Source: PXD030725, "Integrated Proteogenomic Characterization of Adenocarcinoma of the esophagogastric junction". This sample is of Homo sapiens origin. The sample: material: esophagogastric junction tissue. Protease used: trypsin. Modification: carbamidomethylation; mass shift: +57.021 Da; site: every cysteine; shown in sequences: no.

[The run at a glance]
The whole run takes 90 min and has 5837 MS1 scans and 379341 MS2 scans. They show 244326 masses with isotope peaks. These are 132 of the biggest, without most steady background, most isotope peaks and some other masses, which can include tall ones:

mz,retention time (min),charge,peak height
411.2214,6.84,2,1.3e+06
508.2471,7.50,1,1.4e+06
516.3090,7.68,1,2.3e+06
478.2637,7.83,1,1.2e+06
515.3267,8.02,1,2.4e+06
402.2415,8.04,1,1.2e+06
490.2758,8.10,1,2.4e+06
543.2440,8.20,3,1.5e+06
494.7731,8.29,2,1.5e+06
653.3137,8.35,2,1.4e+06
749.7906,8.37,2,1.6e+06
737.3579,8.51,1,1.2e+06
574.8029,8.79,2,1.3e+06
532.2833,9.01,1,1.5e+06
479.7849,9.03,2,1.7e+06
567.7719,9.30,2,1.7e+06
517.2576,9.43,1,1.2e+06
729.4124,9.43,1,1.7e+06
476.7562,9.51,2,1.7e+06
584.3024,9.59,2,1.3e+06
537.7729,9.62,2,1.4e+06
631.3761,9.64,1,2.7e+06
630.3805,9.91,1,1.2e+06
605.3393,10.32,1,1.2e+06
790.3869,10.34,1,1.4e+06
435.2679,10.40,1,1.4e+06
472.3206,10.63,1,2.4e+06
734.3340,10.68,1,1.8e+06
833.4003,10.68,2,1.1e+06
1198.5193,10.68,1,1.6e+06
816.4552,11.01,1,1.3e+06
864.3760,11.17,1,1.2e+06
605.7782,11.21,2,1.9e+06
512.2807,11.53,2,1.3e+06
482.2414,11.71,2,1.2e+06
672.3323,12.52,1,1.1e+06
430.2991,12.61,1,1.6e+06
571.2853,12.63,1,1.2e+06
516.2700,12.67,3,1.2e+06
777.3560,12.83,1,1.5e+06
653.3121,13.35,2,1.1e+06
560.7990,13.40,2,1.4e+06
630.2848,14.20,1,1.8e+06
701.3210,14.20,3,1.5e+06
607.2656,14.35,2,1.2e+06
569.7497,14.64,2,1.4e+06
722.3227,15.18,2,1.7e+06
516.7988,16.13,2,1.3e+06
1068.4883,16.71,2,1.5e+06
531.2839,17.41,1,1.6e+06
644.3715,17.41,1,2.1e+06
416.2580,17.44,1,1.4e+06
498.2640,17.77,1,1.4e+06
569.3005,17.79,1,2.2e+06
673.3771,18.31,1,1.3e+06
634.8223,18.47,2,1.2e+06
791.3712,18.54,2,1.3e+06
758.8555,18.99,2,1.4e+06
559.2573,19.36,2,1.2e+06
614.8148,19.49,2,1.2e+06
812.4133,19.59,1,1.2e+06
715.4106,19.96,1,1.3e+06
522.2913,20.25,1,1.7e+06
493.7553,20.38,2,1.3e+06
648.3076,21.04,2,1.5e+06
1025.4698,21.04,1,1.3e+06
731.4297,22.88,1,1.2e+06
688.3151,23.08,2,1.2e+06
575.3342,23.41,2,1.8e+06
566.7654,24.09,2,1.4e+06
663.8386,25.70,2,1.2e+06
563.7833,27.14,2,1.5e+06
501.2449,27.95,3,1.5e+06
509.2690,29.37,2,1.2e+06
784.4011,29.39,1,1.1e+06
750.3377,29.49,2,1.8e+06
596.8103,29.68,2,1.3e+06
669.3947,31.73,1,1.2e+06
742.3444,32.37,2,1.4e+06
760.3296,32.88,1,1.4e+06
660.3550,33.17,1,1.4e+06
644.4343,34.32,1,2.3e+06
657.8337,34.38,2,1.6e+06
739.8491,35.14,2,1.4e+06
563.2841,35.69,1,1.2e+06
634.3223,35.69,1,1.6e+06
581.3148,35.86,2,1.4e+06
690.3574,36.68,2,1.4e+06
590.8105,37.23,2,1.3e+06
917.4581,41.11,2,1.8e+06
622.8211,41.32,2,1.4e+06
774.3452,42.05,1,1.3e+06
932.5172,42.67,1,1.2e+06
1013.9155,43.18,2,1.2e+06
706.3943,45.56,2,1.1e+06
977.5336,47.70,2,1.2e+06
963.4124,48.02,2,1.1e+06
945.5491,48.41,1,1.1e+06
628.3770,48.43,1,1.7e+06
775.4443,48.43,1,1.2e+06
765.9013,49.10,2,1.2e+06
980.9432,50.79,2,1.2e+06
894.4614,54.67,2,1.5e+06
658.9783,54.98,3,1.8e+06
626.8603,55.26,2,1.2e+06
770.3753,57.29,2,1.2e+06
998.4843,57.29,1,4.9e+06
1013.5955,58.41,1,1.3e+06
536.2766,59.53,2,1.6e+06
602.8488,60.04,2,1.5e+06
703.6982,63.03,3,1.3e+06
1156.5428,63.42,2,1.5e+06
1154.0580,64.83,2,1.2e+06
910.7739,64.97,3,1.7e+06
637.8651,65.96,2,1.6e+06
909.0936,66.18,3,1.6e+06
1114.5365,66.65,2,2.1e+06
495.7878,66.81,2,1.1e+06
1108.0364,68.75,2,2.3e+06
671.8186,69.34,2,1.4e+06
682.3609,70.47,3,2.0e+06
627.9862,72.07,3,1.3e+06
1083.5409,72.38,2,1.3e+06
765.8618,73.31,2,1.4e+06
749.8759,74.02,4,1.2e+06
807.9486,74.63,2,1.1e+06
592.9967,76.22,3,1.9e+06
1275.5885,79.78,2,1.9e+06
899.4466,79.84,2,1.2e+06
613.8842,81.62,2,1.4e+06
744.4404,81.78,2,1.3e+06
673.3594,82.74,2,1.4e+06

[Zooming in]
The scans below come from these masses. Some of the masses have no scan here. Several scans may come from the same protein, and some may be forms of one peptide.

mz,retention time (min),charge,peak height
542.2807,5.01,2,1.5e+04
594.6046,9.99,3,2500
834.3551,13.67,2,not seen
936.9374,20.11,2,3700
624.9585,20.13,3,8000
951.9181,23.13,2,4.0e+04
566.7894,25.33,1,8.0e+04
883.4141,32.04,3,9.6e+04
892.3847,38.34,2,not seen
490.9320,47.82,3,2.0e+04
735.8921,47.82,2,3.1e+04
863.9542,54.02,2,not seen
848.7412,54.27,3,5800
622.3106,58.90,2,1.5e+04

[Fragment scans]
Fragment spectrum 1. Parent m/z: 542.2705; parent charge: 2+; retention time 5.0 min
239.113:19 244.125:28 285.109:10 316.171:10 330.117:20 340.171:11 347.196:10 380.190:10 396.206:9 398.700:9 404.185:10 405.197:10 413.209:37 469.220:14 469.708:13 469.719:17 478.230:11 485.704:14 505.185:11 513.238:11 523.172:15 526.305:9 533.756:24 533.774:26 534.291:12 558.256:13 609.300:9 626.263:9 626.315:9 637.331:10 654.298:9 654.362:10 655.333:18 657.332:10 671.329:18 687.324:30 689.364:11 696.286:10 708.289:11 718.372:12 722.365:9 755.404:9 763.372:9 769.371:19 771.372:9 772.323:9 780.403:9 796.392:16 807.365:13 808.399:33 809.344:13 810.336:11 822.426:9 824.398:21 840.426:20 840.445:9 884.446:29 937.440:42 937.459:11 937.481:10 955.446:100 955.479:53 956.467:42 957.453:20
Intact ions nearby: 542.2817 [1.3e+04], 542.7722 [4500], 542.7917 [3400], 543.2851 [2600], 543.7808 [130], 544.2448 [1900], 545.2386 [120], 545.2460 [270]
Hits: {"KDANEIHEK": "confident, 99%"}
Source protein: Chloride intracellular channel protein 6 (CLIC6, Q96NY7)
Peak labels: 244.125 -> b2, 380.190 -> internal EIH, 413.209 -> y3, 469.220 -> b8^2+, 469.719 -> y8-NH3^2+, 478.230 -> y8^2+, 526.305 -> y4, 533.756 -> precursor-NH3^2+, 558.256 -> b5, 637.331 -> y5-H2O, 654.298 -> b6-NH3, 655.333 -> y5, 671.329 -> b6, 769.371 -> y6, 780.403 -> a7, 808.399 -> b7, 822.426 -> y7-H2O, 840.426 -> y7, 937.440 -> b8, 955.446 -> y8

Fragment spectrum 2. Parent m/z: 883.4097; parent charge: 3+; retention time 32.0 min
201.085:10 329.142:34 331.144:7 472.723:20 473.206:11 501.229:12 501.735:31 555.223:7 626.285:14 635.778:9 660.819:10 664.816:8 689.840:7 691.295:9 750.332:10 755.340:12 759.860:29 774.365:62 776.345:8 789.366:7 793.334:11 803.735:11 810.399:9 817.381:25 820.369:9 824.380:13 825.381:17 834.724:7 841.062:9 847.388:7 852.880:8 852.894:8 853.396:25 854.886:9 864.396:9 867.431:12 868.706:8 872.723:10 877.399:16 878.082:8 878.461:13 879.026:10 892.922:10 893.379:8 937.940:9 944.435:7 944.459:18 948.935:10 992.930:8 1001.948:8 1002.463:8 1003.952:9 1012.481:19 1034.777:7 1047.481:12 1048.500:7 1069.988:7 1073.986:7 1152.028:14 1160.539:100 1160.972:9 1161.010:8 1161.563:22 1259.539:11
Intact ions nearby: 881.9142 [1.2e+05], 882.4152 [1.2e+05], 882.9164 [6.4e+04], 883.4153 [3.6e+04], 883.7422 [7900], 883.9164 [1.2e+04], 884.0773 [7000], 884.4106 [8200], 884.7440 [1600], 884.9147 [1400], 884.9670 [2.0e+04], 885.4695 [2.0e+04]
Hits: {"GAAEPEAQLSNHLAEEGPAEGSGEAAR": "probable, 90%"}
Source protein: Chloride intracellular channel protein 6 (CLIC6, Q96NY7)
Peak labels: 329.142 -> b4, 472.723 -> y10^2+, 501.229 -> y11^2+, 626.285 -> b7, 759.860 -> b15^2+, 776.345 -> y8, 824.380 -> b16^2+, 847.388 -> y9, 852.894 -> b17^2+, 864.396 -> y26^3+, 867.431 -> b9, 877.399 -> precursor-H2O^3+, 892.922 -> b18-NH3^2+, 944.435 -> y10, 992.930 -> b20-NH3^2+, 1047.481 -> y21^2+, 1152.028 -> y23-NH3^2+, 1160.539 -> y23^2+, 1259.539 -> y13

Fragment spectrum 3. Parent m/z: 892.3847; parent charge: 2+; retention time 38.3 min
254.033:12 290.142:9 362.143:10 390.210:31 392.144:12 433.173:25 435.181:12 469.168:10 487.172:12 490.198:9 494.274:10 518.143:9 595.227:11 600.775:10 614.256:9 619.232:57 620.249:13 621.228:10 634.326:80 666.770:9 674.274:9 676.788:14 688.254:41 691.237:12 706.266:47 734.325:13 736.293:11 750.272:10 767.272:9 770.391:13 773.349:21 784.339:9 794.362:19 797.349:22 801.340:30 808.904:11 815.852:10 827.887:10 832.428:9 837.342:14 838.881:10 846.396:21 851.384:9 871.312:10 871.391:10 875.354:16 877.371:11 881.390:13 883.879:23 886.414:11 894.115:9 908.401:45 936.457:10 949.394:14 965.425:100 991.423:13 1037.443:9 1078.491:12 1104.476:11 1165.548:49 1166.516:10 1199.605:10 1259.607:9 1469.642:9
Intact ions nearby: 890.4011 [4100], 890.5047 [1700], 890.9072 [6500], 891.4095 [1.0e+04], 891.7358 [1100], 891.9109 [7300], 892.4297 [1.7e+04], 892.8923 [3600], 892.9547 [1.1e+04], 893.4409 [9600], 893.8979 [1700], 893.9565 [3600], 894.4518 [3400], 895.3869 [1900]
Hits: {"(+26)-AGYDGESIGNCPFSQR": "probable, 90%"}
Source protein: Chloride intracellular channel protein 6 (CLIC6, Q96NY7)
Peak labels: 390.210 -> y3, 433.173 -> b4, 490.198 -> b5, 619.232 -> b6, 634.326 -> y5, 688.254 -> b7-H2O, 706.266 -> b7, 794.362 -> y6, 801.340 -> b8-H2O, 883.879 -> precursor-NH3^2+, 908.401 -> y7, 965.425 -> y8, 1078.491 -> y9, 1165.548 -> y10

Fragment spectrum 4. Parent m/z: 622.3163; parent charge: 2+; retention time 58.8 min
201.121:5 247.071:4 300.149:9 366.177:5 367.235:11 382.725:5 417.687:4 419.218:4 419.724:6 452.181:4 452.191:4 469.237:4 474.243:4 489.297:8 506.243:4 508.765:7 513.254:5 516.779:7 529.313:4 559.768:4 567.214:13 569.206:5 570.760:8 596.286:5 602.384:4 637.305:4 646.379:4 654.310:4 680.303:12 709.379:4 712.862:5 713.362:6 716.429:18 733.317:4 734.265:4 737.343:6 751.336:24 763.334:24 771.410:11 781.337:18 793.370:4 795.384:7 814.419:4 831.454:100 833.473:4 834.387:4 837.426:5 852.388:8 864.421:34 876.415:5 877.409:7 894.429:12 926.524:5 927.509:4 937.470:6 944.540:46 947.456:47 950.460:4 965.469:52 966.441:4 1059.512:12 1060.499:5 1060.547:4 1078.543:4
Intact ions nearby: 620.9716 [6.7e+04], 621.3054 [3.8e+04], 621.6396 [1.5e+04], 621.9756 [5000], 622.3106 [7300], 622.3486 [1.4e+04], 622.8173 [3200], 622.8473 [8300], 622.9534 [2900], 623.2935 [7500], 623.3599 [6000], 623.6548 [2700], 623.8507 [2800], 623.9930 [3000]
Hits: {"ALGQEHDITLF": "confident, 99%"}
Source protein: Chloride intracellular channel protein 6 (CLIC6, Q96NY7)
Peak labels: 366.177 -> internal HDI, 452.191 -> internal GQEH, 751.336 -> b7, 864.421 -> b8, 937.470 -> a9, 947.456 -> b9-H2O, 965.469 -> b9, 1059.512 -> y9, 1060.547 -> b10-H2O, 1078.543 -> b10

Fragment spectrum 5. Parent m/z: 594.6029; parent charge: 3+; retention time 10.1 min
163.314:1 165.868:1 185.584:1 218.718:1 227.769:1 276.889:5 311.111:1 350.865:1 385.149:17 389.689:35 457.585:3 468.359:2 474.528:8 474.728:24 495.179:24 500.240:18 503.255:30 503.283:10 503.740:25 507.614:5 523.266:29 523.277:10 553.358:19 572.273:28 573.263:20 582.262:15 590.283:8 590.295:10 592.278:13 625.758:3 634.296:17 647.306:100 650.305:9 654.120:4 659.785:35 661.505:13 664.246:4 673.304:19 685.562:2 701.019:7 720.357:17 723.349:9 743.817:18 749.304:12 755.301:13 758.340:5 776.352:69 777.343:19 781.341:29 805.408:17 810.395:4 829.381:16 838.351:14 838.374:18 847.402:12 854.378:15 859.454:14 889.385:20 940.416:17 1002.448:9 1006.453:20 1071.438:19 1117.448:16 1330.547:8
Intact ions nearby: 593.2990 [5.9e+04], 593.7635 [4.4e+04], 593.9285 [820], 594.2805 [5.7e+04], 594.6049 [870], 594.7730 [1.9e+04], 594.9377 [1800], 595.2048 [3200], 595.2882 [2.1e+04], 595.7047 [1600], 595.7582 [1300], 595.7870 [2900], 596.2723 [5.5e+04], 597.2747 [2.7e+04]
Hits: {"SNHLAEEGPAEGSGEAAR": "probable, 90%"}
Source protein: Chloride intracellular channel protein 6 (CLIC6, Q96NY7)
Peak labels: 503.255 -> y5, 503.740 -> b10^2+, 523.266 -> b5, 572.273 -> y6-H2O, 573.263 -> y6-NH3, 590.295 -> y6, 634.296 -> b6-H2O, 647.306 -> y7, 659.785 -> b14-H2O^2+, 758.340 -> y8-H2O, 776.352 -> y8, 781.341 -> b7, 829.381 -> y9-H2O, 838.374 -> b8, 847.402 -> y9, 1006.453 -> b10

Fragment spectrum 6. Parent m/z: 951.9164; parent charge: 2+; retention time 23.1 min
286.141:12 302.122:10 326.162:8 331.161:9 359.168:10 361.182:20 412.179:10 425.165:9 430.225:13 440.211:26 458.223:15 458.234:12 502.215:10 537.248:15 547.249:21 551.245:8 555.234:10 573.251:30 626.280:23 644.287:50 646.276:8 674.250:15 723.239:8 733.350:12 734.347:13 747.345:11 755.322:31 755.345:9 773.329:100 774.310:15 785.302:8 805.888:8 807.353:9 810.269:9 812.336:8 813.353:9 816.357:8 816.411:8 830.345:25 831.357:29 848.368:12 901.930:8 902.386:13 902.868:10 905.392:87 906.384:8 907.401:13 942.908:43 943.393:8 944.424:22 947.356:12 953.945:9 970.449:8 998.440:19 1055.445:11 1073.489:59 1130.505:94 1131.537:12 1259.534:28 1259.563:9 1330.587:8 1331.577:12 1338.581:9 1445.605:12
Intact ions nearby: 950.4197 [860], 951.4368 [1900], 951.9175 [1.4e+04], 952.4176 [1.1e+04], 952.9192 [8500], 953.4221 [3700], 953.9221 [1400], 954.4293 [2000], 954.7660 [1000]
Hits: {"VGDSVDAEGPAGDSVDAEGR": "confident, 99%"}
Source protein: Chloride intracellular channel protein 6 (CLIC6, Q96NY7)
Peak labels: 286.141 -> internal VDA, 361.182 -> y3, 430.225 -> a5, 440.211 -> b5-H2O, 458.223 -> b5, 537.248 -> y11^2+, 547.249 -> y5, 555.234 -> b6-H2O, 573.251 -> b6, 626.280 -> b7-H2O, 644.287 -> b7, 733.350 -> y7, 755.322 -> b8-H2O, 773.329 -> b8, 807.353 -> y17-H2O^2+, 812.336 -> b9-H2O, 816.357 -> y17^2+, 830.345 -> b9, 831.357 -> y8-NH3, 848.368 -> y8, 902.386 -> y19^2+, 905.392 -> y9, 942.908 -> precursor-H2O^2+, 943.393 -> precursor-NH3^2+, 970.449 -> a11, 998.440 -> b11, 1055.445 -> b12, 1073.489 -> y11, 1130.505 -> y12, 1259.563 -> y13, 1330.587 -> y14, 1338.581 -> b15-H2O, 1445.605 -> y15

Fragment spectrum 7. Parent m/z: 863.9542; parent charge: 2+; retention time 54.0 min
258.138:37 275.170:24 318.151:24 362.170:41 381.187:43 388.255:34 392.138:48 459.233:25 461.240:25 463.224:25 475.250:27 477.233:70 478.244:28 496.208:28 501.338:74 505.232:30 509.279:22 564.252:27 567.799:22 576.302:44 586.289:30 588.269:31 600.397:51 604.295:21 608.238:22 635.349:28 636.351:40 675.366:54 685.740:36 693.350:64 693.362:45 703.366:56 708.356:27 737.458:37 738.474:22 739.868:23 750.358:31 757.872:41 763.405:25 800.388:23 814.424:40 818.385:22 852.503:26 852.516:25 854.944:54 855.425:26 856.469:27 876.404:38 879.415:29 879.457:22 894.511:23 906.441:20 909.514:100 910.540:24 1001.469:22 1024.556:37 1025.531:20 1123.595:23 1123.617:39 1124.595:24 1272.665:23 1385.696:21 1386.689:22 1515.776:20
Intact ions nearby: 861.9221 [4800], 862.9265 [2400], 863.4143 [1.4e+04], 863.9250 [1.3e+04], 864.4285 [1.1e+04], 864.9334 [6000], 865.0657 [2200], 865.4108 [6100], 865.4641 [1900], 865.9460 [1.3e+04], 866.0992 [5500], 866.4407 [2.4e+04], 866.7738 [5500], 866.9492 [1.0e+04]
Hits: {"VLEDFVDGDHVILQK": "confident, 99%"}
Source protein: Inositol-trisphosphate 3-kinase C (ITPKC, Q96DU7)
Peak labels: 275.170 -> y2, 362.170 -> internal DFV, 388.255 -> y3, 501.338 -> y4, 505.232 -> internal LEDF, 564.252 -> b10^2+, 576.302 -> a5, 586.289 -> b5-H2O, 600.397 -> y5, 604.295 -> b5, 675.366 -> a6, 693.362 -> y12^2+, 703.366 -> b6, 737.458 -> y6, 757.872 -> y13^2+, 800.388 -> b7-H2O, 814.424 -> y14^2+, 818.385 -> b7, 852.503 -> y7, 854.944 -> precursor-H2O^2+, 855.425 -> precursor-NH3^2+, 909.514 -> y8, 1024.556 -> y9, 1123.617 -> y10, 1385.696 -> y12, 1386.689 -> y12 iso1

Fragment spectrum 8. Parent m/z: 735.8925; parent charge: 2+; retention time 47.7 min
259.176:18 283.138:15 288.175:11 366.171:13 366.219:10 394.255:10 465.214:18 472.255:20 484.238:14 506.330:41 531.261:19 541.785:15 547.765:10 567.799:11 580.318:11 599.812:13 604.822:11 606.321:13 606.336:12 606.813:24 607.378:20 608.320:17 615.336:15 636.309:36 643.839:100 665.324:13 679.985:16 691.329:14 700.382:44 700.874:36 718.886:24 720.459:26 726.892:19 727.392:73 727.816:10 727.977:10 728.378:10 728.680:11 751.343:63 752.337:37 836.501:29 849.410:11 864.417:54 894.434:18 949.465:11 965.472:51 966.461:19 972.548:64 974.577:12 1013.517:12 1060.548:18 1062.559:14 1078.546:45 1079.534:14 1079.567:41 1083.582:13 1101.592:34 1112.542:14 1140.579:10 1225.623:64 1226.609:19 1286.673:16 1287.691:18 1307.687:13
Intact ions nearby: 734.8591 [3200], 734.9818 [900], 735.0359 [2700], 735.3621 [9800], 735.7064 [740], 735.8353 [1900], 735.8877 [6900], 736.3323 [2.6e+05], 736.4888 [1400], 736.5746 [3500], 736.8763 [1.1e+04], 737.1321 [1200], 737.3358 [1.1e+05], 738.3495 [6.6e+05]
Relative to scan 4, the neutral mass is about 227.15 Da heavier. Shared peaks include scan 4's b7, b8, b9 and b10. Shifted by that mass: that scan's y9 to 1286.673 (y11 here).
Hits: {"ALGQEHDITLFVK": "confident, 99%"}
Source protein: Chloride intracellular channel protein 6 (CLIC6, Q96NY7)
Peak labels: 506.330 -> y4, 531.261 -> b10-NH3^2+, 606.321 -> y10-H2O^2+, 606.813 -> y10-NH3^2+, 607.378 -> y5, 615.336 -> y10^2+, 636.309 -> b6, 643.839 -> y11^2+, 700.382 -> y12^2+, 720.459 -> y6, 726.892 -> precursor-H2O^2+, 727.392 -> precursor-NH3^2+, 751.343 -> b7, 864.417 -> b8, 965.472 -> b9, 972.548 -> y8, 1060.548 -> b10-H2O, 1078.546 -> b10, 1083.582 -> y9-H2O, 1101.592 -> y9, 1225.623 -> b11, 1286.673 -> y11, 1307.687 -> b12-NH3

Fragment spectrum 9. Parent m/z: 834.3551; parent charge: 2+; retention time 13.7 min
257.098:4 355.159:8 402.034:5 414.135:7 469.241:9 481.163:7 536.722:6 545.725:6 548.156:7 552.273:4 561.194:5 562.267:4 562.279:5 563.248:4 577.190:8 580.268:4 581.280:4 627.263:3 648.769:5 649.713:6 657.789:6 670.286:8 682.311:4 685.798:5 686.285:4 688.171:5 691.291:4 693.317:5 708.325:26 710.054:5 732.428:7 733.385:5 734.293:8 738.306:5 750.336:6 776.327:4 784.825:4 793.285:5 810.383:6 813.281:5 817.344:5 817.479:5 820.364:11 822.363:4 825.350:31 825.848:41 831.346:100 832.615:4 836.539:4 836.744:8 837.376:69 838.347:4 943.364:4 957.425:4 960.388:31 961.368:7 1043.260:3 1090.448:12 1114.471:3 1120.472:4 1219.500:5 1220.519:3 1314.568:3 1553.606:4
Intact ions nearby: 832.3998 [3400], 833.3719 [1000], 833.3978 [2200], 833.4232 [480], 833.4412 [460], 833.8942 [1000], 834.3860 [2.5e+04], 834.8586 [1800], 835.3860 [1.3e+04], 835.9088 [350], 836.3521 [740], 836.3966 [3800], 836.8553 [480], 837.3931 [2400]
Hits: {"(+26)-VGDGPQQEPGEDEER": "possible, 60%"}
Source protein: Chloride intracellular channel protein 6 (CLIC6, Q96NY7), if the peptide is right
Peak labels: 355.159 -> b4, 552.273 -> a6, 562.267 -> b6-H2O, 563.248 -> b6-NH3, 580.268 -> b6, 648.769 -> y11-NH3^2+, 685.798 -> y12^2+, 691.291 -> b7-NH3, 708.325 -> b7, 734.293 -> y6, 825.350 -> precursor-H2O^2+, 825.848 -> precursor-NH3^2+, 831.346 -> y7, 837.376 -> b8, 943.364 -> y8-NH3, 960.388 -> y8, 1120.472 -> b11

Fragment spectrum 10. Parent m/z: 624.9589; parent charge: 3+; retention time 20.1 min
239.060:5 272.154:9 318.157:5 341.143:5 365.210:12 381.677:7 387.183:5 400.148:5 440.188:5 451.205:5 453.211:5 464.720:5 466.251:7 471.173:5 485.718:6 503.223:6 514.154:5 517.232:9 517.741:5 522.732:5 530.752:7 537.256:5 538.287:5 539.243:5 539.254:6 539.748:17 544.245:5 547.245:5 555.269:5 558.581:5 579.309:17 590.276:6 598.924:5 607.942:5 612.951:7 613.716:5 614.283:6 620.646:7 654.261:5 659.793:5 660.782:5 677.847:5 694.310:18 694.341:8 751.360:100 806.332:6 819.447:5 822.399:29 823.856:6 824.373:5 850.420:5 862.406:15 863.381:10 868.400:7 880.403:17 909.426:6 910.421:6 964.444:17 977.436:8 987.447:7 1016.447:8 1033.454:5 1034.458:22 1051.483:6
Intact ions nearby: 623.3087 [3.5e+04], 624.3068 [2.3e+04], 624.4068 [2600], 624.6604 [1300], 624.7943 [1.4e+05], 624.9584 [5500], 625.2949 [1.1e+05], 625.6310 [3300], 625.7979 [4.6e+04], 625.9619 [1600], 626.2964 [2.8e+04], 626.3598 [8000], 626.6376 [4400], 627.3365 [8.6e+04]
Hits: {"LGTQHPESNSAGN(deam)DVFAK": "probable, 90%"}
Source protein: Chloride intracellular channel protein 6 (CLIC6, Q96NY7)
Peak labels: 517.232 -> b10-H2O^2+, 517.741 -> b10-NH3^2+, 547.245 -> y11-NH3^2+, 579.309 -> y5, 590.276 -> b12^2+, 659.793 -> y13-H2O^2+, 694.341 -> y6, 751.360 -> y7, 822.399 -> y8, 850.420 -> b8, 880.403 -> y17^2+, 909.426 -> y9, 964.444 -> b9, 1033.454 -> b10-H2O, 1034.458 -> b10-NH3, 1051.483 -> b10

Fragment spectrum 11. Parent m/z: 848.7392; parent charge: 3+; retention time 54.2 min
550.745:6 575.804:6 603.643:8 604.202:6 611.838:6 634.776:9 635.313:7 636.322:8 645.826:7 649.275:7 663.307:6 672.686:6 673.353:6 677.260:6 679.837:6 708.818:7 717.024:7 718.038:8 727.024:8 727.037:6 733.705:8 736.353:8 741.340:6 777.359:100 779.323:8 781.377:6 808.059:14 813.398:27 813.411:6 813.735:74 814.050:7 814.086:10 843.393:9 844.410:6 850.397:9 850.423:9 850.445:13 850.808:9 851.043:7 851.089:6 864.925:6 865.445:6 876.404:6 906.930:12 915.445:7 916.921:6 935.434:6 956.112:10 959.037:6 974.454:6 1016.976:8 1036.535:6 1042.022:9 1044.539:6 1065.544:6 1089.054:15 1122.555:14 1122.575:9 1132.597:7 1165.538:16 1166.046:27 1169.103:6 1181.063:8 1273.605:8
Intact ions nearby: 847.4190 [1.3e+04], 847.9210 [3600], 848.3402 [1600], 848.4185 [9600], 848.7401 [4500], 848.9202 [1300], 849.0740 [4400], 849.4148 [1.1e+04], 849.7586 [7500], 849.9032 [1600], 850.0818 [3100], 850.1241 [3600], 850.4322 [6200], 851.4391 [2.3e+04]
Hits: {"TLPAESGCTIEDHVIAGNVEEFR": "possible, 60%"}
Source protein: Cysteine protease ATG4C (ATG4C, Q96DT6), if the peptide is right
Peak labels: 777.359 -> y21^3+, 850.397 -> y7, 864.925 -> y15^2+, 876.404 -> b17^2+, 974.454 -> b19-NH3^2+, 1016.976 -> y18^2+, 1165.538 -> y21^2+, 1166.046 -> y21^2+ iso1

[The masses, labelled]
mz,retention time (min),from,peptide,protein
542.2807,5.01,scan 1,KDANEIHEK,CLIC6
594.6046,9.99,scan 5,SNHLAEEGPAEGSGEAAR,CLIC6
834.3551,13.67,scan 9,(+26)-VGDGPQQEPGEDEER (uncertain),"CLIC6, if the peptide is right"
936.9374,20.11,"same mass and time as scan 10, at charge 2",LGTQHPESNSAGN(deam)DVFAK,CLIC6
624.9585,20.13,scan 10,LGTQHPESNSAGN(deam)DVFAK,CLIC6
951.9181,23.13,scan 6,VGDSVDAEGPAGDSVDAEGR,CLIC6
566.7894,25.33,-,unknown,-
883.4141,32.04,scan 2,GAAEPEAQLSNHLAEEGPAEGSGEAAR,CLIC6
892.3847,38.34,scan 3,(+26)-AGYDGESIGNCPFSQR,CLIC6
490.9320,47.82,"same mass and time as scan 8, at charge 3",ALGQEHDITLFVK,CLIC6
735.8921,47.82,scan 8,ALGQEHDITLFVK,CLIC6
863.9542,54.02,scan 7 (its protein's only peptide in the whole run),VLEDFVDGDHVILQK,ITPKC (rests on one peptide)
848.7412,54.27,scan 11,TLPAESGCTIEDHVIAGNVEEFR (uncertain),"ATG4C, if the peptide is right"
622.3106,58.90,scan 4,ALGQEHDITLF,CLIC6

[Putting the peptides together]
- Scans 1, 2, 3, 4, 5, 6, 8 and 10: 8 peptides of Chloride intracellular channel protein 6 (CLIC6, Q96NY7). These scans cover residues 226-245, 405-431, 446-458, 477-492, 559-576 and 586-594 of its 704 residues. Scan 9 may belong here too.